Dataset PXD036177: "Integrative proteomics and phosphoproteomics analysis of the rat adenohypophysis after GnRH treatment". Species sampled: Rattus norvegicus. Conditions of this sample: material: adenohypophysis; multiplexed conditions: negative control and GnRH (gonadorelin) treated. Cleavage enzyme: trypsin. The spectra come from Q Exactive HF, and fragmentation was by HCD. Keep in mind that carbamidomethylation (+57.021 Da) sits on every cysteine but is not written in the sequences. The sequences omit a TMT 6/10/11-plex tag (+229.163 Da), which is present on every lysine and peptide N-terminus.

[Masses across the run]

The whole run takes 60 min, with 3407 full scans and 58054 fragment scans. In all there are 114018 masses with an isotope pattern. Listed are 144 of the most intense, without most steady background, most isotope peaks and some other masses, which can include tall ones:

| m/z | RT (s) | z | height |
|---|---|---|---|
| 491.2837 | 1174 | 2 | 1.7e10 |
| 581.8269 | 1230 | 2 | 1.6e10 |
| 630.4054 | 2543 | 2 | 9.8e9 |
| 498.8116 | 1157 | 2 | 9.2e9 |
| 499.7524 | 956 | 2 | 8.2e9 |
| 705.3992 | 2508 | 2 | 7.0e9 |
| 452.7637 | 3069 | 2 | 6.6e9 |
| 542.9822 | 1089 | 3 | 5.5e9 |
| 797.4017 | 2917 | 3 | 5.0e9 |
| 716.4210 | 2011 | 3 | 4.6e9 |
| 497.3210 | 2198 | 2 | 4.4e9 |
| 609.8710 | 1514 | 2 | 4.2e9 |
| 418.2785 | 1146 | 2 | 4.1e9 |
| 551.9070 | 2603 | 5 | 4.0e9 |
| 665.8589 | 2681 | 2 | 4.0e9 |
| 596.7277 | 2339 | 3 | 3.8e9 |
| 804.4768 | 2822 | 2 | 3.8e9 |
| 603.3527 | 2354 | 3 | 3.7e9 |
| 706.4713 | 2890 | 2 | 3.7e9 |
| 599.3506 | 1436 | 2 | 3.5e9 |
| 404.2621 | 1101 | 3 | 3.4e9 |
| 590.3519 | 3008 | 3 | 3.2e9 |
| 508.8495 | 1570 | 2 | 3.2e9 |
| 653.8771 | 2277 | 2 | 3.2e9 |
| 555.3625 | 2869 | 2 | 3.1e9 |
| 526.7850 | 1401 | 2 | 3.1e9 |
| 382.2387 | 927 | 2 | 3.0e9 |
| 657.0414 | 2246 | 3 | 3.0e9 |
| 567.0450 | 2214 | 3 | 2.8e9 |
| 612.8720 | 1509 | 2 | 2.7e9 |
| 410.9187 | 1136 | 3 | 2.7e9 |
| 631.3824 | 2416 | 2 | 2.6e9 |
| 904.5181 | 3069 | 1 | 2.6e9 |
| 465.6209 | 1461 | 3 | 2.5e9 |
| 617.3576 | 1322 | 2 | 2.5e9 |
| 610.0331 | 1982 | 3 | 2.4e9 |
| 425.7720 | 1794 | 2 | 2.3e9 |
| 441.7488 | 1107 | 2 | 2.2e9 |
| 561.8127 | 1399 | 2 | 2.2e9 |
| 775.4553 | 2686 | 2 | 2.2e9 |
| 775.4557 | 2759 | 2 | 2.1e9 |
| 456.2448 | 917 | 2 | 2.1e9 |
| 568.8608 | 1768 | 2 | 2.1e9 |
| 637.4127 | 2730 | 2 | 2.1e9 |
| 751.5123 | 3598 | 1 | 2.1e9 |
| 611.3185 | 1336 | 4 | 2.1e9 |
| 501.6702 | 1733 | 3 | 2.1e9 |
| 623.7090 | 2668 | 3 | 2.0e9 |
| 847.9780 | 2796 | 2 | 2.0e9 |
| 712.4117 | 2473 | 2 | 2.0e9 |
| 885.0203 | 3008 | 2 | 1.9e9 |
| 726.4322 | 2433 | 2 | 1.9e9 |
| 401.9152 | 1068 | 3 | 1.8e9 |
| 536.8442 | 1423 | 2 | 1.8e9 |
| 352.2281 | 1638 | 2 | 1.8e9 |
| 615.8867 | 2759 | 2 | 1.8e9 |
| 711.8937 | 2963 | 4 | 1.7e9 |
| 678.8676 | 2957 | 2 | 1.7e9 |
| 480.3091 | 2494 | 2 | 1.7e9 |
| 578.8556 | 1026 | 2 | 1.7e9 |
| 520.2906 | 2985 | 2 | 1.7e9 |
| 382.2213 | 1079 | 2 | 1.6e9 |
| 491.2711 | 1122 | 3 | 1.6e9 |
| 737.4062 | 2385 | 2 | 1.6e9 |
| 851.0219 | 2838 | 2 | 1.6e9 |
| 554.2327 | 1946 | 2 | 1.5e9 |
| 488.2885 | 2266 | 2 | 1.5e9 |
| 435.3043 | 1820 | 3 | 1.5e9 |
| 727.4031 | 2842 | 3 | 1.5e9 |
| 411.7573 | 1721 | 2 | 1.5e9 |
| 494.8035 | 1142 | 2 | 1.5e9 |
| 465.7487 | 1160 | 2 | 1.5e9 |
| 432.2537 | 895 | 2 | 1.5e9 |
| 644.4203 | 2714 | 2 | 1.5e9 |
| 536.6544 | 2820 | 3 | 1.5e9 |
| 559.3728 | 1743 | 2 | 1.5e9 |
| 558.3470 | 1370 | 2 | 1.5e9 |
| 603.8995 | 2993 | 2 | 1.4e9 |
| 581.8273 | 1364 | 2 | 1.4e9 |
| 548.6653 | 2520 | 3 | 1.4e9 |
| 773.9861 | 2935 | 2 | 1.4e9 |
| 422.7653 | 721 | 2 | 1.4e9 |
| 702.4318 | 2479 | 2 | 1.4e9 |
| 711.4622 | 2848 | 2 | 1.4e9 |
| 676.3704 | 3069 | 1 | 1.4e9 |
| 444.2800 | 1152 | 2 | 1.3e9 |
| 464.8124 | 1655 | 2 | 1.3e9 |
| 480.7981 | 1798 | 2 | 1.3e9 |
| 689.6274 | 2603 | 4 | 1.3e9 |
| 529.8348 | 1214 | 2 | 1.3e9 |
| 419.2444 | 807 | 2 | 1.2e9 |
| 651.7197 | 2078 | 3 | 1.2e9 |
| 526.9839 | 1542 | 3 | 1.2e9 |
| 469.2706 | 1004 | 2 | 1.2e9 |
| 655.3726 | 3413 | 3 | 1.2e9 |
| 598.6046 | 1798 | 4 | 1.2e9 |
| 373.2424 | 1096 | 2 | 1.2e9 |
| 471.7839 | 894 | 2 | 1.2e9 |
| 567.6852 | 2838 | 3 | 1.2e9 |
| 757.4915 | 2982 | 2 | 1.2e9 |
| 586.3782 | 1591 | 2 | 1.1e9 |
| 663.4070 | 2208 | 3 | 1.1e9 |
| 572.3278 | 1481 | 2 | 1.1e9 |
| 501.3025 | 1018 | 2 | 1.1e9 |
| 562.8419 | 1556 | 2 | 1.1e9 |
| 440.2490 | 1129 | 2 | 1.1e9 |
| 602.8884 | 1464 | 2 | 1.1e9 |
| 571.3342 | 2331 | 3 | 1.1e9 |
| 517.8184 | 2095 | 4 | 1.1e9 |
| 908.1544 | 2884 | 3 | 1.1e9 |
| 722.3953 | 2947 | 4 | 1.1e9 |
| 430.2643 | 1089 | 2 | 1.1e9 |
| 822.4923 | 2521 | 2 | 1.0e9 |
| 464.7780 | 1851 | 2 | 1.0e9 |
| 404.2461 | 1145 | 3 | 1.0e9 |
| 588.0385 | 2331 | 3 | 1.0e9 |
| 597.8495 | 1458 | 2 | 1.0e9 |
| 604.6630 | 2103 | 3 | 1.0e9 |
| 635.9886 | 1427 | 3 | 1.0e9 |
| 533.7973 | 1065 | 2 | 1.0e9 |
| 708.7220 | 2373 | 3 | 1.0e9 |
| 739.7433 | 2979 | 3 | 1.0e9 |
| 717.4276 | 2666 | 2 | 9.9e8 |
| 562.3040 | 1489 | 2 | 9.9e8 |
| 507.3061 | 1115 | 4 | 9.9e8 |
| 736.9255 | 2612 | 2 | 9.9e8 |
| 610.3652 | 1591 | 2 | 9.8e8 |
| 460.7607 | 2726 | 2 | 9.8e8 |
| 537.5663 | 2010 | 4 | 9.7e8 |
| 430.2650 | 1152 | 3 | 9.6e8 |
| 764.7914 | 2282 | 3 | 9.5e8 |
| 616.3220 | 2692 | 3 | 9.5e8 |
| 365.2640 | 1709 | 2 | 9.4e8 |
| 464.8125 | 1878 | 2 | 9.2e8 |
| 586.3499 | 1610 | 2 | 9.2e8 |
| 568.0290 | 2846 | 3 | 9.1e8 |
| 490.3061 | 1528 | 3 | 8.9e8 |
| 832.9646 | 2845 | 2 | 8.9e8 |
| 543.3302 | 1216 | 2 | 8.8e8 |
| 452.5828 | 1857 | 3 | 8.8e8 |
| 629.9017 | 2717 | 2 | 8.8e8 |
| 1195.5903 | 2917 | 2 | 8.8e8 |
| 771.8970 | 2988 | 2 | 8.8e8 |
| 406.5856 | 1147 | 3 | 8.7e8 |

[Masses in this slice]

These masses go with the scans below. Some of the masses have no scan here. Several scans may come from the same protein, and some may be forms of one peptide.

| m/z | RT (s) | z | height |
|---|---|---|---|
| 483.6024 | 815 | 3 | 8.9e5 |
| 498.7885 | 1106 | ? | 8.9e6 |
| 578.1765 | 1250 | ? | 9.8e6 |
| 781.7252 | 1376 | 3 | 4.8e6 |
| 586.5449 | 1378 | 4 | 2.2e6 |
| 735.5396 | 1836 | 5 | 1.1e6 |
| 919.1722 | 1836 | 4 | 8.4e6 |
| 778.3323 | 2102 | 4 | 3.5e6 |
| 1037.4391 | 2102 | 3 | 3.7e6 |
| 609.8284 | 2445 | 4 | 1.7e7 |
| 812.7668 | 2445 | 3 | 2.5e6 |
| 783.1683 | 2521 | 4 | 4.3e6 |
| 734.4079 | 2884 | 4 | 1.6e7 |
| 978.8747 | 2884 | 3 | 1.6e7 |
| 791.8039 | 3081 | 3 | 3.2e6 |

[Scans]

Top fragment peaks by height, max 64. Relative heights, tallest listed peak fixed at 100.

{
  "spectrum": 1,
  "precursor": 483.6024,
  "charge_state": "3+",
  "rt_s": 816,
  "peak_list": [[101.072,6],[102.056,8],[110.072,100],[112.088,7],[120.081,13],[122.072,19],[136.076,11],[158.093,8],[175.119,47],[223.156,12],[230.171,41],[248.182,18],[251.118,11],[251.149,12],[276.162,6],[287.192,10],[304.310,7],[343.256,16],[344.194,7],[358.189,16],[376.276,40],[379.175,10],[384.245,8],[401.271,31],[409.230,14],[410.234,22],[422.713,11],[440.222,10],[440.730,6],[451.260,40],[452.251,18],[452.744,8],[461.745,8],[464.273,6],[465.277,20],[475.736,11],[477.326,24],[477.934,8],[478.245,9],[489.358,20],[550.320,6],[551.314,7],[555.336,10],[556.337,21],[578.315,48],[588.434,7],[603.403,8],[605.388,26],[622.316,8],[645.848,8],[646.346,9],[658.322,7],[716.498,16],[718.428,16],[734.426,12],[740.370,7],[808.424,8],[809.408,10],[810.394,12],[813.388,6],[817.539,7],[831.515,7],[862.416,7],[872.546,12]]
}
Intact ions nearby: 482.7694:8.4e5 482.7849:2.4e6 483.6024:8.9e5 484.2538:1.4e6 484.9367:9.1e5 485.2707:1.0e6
Ion assignments: Imm-Q = 101.072; Imm-E = 102.056; Imm-H = 110.072; Imm-F = 120.081; cleaved tag = 230.171; b4^2 = 358.189; y1 = 376.276; b5^2 = 422.713; b2 = 464.273; y2 = 477.326; a3 = 550.320; b3 = 578.315; y3 = 605.388; y4 = 734.426
Proposed peptide: SFNHEQTK
Conf.: almost certain, 99%

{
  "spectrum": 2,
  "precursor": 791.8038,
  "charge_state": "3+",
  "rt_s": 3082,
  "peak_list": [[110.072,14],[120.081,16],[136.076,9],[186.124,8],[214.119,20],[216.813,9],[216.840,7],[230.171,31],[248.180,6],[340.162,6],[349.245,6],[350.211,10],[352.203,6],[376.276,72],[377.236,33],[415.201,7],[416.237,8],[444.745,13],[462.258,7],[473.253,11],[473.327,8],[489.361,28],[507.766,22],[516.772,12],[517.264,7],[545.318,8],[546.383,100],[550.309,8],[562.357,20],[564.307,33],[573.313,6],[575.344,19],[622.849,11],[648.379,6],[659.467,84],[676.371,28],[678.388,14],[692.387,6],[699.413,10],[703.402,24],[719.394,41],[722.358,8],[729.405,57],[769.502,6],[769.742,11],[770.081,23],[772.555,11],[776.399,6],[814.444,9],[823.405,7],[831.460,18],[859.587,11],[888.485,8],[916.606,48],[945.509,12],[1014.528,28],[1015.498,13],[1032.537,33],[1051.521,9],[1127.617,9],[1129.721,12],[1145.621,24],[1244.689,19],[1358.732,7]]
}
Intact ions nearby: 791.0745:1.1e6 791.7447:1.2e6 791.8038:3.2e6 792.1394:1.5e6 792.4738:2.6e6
Ion assignments: int. VN-CO = 186.124; int. VN = 214.119; cleaved tag = 230.171; y1 = 376.276; b2 = 462.258; y2 = 489.361; y3 = 546.383; b3 = 575.344; y4 = 659.467; b4 = 703.402; y5 = 772.555; b5 = 831.460; y6 = 859.587; b6 = 888.485; y7 = 916.606; b7 = 945.509; b8-H2O = 1014.528; b8 = 1032.537; b9-H2O = 1127.617; y9 = 1129.721; b9 = 1145.621; b10 = 1244.689; b11 = 1358.732
Proposed peptide: TMIQQGGSIVNVGSIIGLK
Conf.: almost certain, 99%
Looks chimeric with: YDVDTLDM[Oxidation]VFLDHWK [z=3] - y2 = 562.357; y3 = 699.413; b4 = 722.358; y4 = 814.444; b5 = 823.405; b7 = 1051.521

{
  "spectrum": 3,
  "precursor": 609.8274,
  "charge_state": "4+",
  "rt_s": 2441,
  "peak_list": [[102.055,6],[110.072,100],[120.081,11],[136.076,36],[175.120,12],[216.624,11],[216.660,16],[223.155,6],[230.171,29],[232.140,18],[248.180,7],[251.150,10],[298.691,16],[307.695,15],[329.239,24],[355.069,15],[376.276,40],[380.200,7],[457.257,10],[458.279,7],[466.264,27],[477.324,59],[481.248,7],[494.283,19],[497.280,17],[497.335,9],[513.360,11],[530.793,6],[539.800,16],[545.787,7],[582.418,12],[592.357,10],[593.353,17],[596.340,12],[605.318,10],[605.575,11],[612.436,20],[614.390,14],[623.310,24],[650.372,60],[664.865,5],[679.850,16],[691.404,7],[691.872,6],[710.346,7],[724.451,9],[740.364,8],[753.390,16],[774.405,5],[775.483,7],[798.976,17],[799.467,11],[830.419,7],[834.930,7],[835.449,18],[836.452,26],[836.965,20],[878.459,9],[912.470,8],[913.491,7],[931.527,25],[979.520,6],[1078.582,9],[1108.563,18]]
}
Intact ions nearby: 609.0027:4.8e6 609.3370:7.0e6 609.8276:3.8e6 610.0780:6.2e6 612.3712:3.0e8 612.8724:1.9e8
Ion assignments: Imm-E = 102.055; Imm-H = 110.072; Imm-F = 120.081; Imm-Y = 136.076; int. HL-CO = 223.155; cleaved tag = 230.171; int. HL = 251.150; y3-H2O^2 = 298.691; y3^2 = 307.695; y1 = 376.276; y6-H2O^2 = 457.257; y6^2 = 466.264; y2 = 477.324; b2 = 494.283; y7-H2O^2 = 530.793; y7^2 = 539.800; b3 = 593.353; y8^2 = 596.340; prec-H2O^4 = 605.318; prec-NH3^4 = 605.575; y3 = 614.390; b9^2 = 623.310; b4 = 650.372; y9^2 = 664.865; b10^2 = 679.850; b11^2 = 753.390; b13^2 = 830.419; b6 = 878.459; y6 = 931.527; b7 = 979.520; y7 = 1078.582; b8 = 1108.563
Proposed peptide: TYVGPMTEHLFPGYHTK
Conf.: almost certain, 99%

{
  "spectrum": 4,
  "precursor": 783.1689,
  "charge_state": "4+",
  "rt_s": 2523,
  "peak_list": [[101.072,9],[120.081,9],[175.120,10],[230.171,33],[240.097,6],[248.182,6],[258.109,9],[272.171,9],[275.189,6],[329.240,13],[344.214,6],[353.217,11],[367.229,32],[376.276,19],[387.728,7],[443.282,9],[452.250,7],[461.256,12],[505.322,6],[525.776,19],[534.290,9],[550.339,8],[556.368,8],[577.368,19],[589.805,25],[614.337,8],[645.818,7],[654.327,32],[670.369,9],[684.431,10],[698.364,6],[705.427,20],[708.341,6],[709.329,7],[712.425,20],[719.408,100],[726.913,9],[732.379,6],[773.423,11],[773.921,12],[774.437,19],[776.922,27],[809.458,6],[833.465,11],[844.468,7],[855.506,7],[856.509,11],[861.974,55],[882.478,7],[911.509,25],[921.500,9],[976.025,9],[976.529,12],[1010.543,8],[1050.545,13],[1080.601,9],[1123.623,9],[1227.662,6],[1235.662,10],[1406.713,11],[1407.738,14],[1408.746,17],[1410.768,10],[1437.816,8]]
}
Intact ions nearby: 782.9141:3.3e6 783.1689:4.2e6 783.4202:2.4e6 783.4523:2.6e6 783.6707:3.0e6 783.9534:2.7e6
Ion assignments: Imm-Q = 101.072; Imm-F = 120.081; y1 = 175.120; cleaved tag = 230.171; int. EQ-H2O = 240.097; int. EQ = 258.109; y2 = 272.171; b4-H2O^2 = 344.214; b4^2 = 353.217; b1 = 367.229; b5-H2O^2 = 387.728; b6-H2O^2 = 452.250; b6^2 = 461.256; b7^2 = 525.776; b3 = 577.368; b8^2 = 589.805; y8^2 = 614.337; b9-NH3^2 = 645.818; b9^2 = 654.327; b4 = 705.427; y10^2 = 719.408; b11^2 = 732.379; y11^2 = 776.922; y12^2 = 833.465; y13^2 = 861.974; y14^2 = 911.509; b6 = 921.500; y15^2 = 976.025; y15^2 M+1 = 976.529; b7 = 1050.545; y7 = 1080.601; y8 = 1227.662; b10 = 1406.713; y10 = 1437.816
Proposed peptide: HPLQSEEQEVGIDPLFSYSNKPR with an M+1 precursor
Conf.: almost certain, 99%

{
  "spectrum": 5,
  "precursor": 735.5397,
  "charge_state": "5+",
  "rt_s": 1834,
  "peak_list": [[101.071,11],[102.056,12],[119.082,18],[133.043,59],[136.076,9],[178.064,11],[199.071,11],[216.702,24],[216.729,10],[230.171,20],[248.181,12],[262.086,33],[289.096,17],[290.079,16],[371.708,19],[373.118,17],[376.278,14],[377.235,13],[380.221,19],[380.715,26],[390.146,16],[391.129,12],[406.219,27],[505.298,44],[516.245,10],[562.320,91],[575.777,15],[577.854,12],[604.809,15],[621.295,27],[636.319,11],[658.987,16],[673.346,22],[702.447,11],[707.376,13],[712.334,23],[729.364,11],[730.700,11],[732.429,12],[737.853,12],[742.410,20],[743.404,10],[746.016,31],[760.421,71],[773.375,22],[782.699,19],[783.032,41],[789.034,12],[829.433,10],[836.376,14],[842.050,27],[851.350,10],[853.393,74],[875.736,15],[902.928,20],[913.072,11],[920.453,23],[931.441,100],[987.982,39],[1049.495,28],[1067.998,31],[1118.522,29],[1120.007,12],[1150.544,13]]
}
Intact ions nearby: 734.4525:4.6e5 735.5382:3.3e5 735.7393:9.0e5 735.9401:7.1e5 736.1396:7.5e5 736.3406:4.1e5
Ion assignments: Imm-Q = 101.071; Imm-E = 102.056; Imm-C(cam) = 133.043; cleaved tag = 230.171; int. TC = 262.086; int. CQ = 289.096; int. CE = 290.079; int. TCE-H2O = 373.118; b1 = 377.235; int. TCQ = 390.146; int. TCE = 391.129; b2 = 505.298; b3 = 562.320; y7^2 = 604.809; y13^3 = 621.295; y14^3 = 658.987; y15^3 = 712.334; a5 = 732.429; y9^2 = 737.853; b5-H2O = 742.410; y16^3 = 746.016; b5 = 760.421; y10^2 = 773.375; y18^3 = 842.050; y6 = 851.350; y11^2 = 853.393; y19^3 = 875.736; y12^2 = 902.928; b6 = 920.453; y13^2 = 931.441; y14^2 = 987.982; b7 = 1049.495; y15^2 = 1067.998; y16^2 = 1118.522; b8 = 1150.544
Proposed peptide: FQGPTCETCQTCLGVCAEHKECVQCR
Conf.: almost certain, 99%

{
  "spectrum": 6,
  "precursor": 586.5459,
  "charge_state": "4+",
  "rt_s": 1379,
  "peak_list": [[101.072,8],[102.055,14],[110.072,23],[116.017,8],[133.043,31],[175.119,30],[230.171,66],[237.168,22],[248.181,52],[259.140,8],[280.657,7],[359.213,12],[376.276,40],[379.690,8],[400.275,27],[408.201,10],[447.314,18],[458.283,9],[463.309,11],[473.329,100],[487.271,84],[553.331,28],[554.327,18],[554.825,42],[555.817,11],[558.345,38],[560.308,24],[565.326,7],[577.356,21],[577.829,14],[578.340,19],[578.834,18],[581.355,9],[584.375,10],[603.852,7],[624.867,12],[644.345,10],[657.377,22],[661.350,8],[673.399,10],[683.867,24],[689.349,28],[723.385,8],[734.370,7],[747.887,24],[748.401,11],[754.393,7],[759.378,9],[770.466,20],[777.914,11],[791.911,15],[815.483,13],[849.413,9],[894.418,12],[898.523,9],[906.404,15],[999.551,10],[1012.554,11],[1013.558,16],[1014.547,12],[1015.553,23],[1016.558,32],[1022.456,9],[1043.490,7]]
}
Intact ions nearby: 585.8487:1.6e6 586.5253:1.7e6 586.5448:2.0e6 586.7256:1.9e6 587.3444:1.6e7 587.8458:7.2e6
Ion assignments: Imm-E = 102.055; Imm-C(cam) = 133.043; cleaved tag = 230.171; y2^2 = 237.168; y1 = 376.276; b2 = 400.275; y2 = 473.329; b3 = 560.308; y6^2 = 603.852; y7^2 = 683.867; b4 = 689.349; int. KCTD = 734.370; y9^2 = 747.887; b6 = 906.404
Proposed peptide: GICECGACKCTDPK
Conf.: almost certain, 99%

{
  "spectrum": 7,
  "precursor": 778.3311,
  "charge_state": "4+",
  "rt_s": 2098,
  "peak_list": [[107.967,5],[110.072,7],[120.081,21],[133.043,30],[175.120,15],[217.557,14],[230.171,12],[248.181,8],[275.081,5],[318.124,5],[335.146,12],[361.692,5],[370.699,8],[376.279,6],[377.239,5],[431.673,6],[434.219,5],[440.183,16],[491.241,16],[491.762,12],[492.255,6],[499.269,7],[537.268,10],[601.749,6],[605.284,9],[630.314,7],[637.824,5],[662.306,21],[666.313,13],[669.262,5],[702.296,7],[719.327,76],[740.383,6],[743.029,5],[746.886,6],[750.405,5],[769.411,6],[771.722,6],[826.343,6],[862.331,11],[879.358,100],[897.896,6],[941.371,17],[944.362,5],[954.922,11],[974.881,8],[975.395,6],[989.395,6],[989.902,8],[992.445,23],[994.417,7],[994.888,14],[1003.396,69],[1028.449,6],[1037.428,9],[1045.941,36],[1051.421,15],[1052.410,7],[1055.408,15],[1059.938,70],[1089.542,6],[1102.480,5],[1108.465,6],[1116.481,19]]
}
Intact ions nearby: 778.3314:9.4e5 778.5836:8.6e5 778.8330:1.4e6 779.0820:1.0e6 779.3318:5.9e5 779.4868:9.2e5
Ion assignments: Imm-F = 120.081; Imm-C(cam) = 133.043; y1 = 175.120; cleaved tag = 230.171; int. NC = 275.081; y2-NH3 = 318.124; b1 = 377.239; y8-NH3^2 = 431.673; y3 = 434.219; y8^2 = 440.183; y4 = 491.241; b2 = 537.268; y5 = 605.284; y6 = 662.306; b3 = 666.313; y7-NH3 = 702.296; y7 = 719.327; b4 = 826.343; y8-NH3 = 862.331; y8 = 879.358; y16^2 = 897.896; b5 = 941.371; y17^2 = 954.922; b13^2 = 974.881; y9 = 992.445; b14-NH3^2 = 994.888; b14^2 = 1003.396; y18^2 = 1028.449; b15-NH3^2 = 1051.421; b6 = 1055.408; b15^2 = 1059.938; b16^2 = 1116.481
Proposed peptide: FCECDNFNCDRSNGLICGGNGVCR
Conf.: almost certain, 99%

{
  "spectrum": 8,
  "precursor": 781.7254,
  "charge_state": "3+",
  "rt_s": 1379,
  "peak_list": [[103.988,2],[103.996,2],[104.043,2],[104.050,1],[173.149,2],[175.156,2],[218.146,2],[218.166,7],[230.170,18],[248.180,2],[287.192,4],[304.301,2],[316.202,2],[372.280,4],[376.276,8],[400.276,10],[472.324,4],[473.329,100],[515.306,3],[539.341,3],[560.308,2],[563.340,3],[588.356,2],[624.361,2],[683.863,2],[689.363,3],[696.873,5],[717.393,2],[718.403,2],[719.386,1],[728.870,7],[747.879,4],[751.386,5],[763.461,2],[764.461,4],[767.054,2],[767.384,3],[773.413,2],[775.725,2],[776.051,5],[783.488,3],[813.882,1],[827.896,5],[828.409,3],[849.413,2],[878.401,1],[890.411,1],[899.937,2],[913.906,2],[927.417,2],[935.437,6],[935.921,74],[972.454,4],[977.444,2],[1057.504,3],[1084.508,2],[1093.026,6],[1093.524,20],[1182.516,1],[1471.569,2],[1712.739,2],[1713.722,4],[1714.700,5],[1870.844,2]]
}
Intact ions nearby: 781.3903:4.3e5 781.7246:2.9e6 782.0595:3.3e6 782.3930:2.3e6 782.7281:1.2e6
The same neutral mass as scan 6, at another charge and at about the same time. Recurring here: scan 6's b2, b3, y1, y2 and y7^2.
Ion assignments: cleaved tag = 230.170; b1 = 287.192; a2 = 372.280; y1 = 376.276; b2 = 400.276; y2 = 473.329; b3 = 560.308; y3 = 588.356; y7^2 = 683.863; y8^2 = 719.386; prec-H2O^3 = 775.725; prec-NH3^3 = 776.051; b11^2 = 878.401; b12-NH3^2 = 927.417; b12^2 = 935.921; y12^2 = 972.454; b7 = 977.444; b12 = 1870.844
Proposed peptide: GICECGACKCTDPK
Conf.: almost certain, 99%

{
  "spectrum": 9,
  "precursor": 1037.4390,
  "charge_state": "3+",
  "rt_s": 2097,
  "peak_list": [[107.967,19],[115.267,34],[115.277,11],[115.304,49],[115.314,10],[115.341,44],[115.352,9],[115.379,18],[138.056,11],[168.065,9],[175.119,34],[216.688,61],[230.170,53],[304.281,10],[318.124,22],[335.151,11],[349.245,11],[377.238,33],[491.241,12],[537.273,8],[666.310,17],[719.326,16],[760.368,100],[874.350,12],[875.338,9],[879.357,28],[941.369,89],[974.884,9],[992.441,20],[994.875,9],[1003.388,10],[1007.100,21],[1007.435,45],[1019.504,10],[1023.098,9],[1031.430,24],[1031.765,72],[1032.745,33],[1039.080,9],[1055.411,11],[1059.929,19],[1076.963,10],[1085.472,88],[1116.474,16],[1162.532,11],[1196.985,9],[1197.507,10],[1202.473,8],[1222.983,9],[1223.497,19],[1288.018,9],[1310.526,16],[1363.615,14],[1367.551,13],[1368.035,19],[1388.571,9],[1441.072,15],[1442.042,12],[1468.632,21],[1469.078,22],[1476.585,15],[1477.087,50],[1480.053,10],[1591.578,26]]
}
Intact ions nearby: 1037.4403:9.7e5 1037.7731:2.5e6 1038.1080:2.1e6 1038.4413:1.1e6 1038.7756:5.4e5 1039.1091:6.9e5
Same neutral mass as scan 7, in a different charge state and at about the same time. Shared peaks include scan 7's b14^2, b15^2, b16^2, y1, y4, y7, y8 and y9.
Ion assignments: y1 = 175.119; cleaved tag = 230.170; y2-NH3 = 318.124; y2 = 335.151; a1 = 349.245; b1 = 377.238; y4 = 491.241; b2 = 537.273; b3 = 666.310; y7 = 719.326; y14^2 = 760.368; b11^2 = 874.350; y8 = 879.357; b5 = 941.369; b13^2 = 974.884; y9 = 992.441; b14-NH3^2 = 994.875; b14^2 = 1003.388; prec-H2O^3 = 1031.430; prec-NH3^3 = 1031.765; b6 = 1055.411; b15^2 = 1059.929; y19-NH3^2 = 1076.963; y19^2 = 1085.472; b16^2 = 1116.474; y11 = 1162.532; b7 = 1202.473; y21^2 = 1222.983; b20^2 = 1310.526; y13 = 1363.615; y23^2 = 1367.551; b22^2 = 1388.571; b10 = 1591.578
Proposed peptide: FCECDNFNCDRSNGLICGGNGVCR
Conf.: almost certain, 99%

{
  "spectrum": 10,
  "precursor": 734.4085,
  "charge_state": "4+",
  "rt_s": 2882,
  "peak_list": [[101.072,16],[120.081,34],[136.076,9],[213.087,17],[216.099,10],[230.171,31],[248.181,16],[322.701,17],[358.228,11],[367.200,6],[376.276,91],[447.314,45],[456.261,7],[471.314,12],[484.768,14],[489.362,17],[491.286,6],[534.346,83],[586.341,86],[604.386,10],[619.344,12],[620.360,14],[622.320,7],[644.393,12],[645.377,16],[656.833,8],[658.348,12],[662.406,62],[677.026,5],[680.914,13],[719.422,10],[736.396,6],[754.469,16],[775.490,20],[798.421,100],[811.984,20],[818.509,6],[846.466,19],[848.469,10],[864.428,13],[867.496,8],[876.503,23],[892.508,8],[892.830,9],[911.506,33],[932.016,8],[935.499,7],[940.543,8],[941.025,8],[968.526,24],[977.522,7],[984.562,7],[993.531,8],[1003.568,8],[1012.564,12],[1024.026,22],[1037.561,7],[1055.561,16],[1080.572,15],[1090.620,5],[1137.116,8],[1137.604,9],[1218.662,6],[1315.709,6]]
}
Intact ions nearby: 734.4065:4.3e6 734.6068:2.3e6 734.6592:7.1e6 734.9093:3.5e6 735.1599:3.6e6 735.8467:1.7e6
Ion assignments: Imm-Q = 101.072; Imm-F = 120.081; int. DP = 213.087; int. SQ = 216.099; cleaved tag = 230.171; y4-H2O^2 = 322.701; b1 = 358.228; y1 = 376.276; y2 = 447.314; b2 = 471.314; y3 = 534.346; b3 = 586.341; int. DFK = 620.360; y4-H2O = 644.393; y4-NH3 = 645.377; y4 = 662.406; y9^2 = 754.469; y5 = 775.490; b5 = 798.421; y10^2 = 811.984; y11-H2O^2 = 867.496; y11^2 = 876.503; b6 = 911.506; y12-NH3^2 = 932.016; b7 = 968.526; y14^2 = 1012.564; b14^2 = 1024.026; b8 = 1055.561; b15^2 = 1080.572; b16^2 = 1137.116
Proposed peptide: QIDPDLGSQEDFKDLLQSAK
Conf.: almost certain, 99%

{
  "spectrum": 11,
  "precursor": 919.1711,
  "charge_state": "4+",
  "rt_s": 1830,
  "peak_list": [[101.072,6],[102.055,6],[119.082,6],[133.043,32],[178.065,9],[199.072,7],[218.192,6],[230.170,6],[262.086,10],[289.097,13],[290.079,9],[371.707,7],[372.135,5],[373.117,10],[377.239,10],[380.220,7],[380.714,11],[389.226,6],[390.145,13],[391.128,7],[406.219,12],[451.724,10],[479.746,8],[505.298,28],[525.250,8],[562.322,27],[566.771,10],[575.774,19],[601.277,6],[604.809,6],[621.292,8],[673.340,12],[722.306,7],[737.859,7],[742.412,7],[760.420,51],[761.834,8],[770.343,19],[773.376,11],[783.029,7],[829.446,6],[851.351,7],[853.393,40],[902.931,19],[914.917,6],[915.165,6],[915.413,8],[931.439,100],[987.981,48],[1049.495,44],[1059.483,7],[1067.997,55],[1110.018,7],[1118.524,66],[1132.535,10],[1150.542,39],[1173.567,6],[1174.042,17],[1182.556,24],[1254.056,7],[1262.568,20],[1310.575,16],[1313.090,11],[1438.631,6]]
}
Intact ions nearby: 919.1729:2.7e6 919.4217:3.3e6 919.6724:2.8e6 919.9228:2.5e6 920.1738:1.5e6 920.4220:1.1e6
The same neutral mass as scan 5, in a different charge state and at about the same time. Shared peaks include that scan's y10^2, y11^2, y12^2, y13^2, y13^3, y14^2, y15^2 and y16^2.
Ion assignments: Imm-Q = 101.072; Imm-E = 102.055; Imm-C(cam) = 133.043; cleaved tag = 230.170; int. TC = 262.086; int. CQ = 289.097; int. CE = 290.079; int. TCQ-H2O = 372.135; int. TCE-H2O = 373.117; b1 = 377.239; int. TCQ = 390.145; int. TCE = 391.128; b2 = 505.298; b3 = 562.322; y7^2 = 604.809; y13^3 = 621.292; y8^2 = 673.340; y5 = 722.306; y9^2 = 737.859; b5-H2O = 742.412; b5 = 760.420; y10^2 = 773.376; y6 = 851.351; y11^2 = 853.393; y12^2 = 902.931; prec-NH3^4 = 914.917; prec-NH3^4 M+1 = 915.165; prec-NH3^4 M+2 = 915.413; y13^2 = 931.439; y14^2 = 987.981; b7 = 1049.495; y15-NH3^2 = 1059.483; y15^2 = 1067.997; y16^2 = 1118.524; b8-H2O = 1132.535; b8 = 1150.542; y17-NH3^2 = 1174.042; y17^2 = 1182.556; y18-NH3^2 = 1254.056; y18^2 = 1262.568; b9 = 1310.575; y19^2 = 1313.090; b10 = 1438.631
Proposed peptide: FQGPTCETCQTCLGVCAEHKECVQCR
Conf.: almost certain, 99%

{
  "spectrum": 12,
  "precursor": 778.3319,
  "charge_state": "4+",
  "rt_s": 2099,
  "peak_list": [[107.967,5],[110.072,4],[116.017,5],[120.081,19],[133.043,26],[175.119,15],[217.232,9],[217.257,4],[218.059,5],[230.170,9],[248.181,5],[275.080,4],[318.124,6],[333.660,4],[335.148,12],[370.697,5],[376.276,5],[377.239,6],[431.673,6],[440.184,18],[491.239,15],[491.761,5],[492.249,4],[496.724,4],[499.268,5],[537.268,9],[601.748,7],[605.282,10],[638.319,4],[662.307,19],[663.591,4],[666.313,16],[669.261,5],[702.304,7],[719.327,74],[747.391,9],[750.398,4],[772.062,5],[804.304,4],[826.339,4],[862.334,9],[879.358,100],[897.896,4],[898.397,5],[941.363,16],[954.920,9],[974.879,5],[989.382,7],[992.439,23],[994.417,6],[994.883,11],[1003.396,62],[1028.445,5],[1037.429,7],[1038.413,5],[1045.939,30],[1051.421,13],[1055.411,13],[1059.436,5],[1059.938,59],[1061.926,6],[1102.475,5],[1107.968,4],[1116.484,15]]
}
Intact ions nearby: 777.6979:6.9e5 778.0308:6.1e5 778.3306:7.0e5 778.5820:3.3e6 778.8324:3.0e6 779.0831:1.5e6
The same precursor as scan 7 and at about the same time. The peaks in common include scan 7's y6, y7, y8, y8^2, y9, y16^2, y17^2 and y18^2.
Ion assignments: Imm-F = 120.081; Imm-C(cam) = 133.043; y1 = 175.119; int. CG = 218.059; cleaved tag = 230.170; int. NC = 275.080; y2-NH3 = 318.124; y2 = 335.148; b1 = 377.239; y8-NH3^2 = 431.673; y8^2 = 440.184; y4 = 491.239; y9^2 = 496.724; b2 = 537.268; y5 = 605.282; a3 = 638.319; y6 = 662.307; b3 = 666.313; y7-NH3 = 702.304; y7 = 719.327; b4 = 826.339; y8-NH3 = 862.334; y8 = 879.358; y16^2 = 897.896; y16^2 M+1 = 898.397; b5 = 941.363; y17^2 = 954.920; b13^2 = 974.879; y9 = 992.439; b14-NH3^2 = 994.883; b14^2 = 1003.396; y18^2 = 1028.445; b15-NH3^2 = 1051.421; b6 = 1055.411; b15^2 = 1059.938; b16-NH3^2 = 1107.968; b16^2 = 1116.484
Proposed peptide: FCECDNFNCDRSNGLICGGNGVCR
Conf.: almost certain, 99%

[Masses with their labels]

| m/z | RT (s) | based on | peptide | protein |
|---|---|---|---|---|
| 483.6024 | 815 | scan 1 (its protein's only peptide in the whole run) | SFNHEQTK | Pcdh19 (rests on one peptide) |
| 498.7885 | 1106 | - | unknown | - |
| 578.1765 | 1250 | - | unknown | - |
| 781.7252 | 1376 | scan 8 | GICECGACKCTDPK | Itgb1 |
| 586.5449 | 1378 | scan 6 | GICECGACKCTDPK | Itgb1 |
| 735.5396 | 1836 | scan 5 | FQGPTCETCQTCLGVCAEHKECVQCR | Itgb1 |
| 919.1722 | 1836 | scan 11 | FQGPTCETCQTCLGVCAEHKECVQCR | Itgb1 |
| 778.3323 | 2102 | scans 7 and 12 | FCECDNFNCDRSNGLICGGNGVCR | Itgb1 |
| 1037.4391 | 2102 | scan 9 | FCECDNFNCDRSNGLICGGNGVCR | Itgb1 |
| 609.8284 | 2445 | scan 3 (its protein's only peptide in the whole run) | TYVGPMTEHLFPGYHTK | Plod3 (rests on one peptide) |
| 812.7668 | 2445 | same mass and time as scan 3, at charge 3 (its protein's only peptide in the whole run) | TYVGPMTEHLFPGYHTK | Plod3 (rests on one peptide) |
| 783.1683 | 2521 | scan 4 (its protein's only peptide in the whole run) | HPLQSEEQEVGIDPLFSYSNKPR with an M+1 precursor | Tbc1d5 (rests on one peptide) |
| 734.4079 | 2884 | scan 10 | QIDPDLGSQEDFKDLLQSAK | Slc3a2 |
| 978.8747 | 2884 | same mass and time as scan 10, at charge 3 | QIDPDLGSQEDFKDLLQSAK | Slc3a2 |
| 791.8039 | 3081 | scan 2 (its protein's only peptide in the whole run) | TMIQQGGSIVNVGSIIGLK | Cbr4 (rests on one peptide) |

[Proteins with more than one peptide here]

- Scans 5, 6, 7, 8, 9, 11 and 12: 3 peptides of Integrin beta-1 (Itgb1, P49134). These scans cover residues 553-576 and 612-651 of its 799 residues.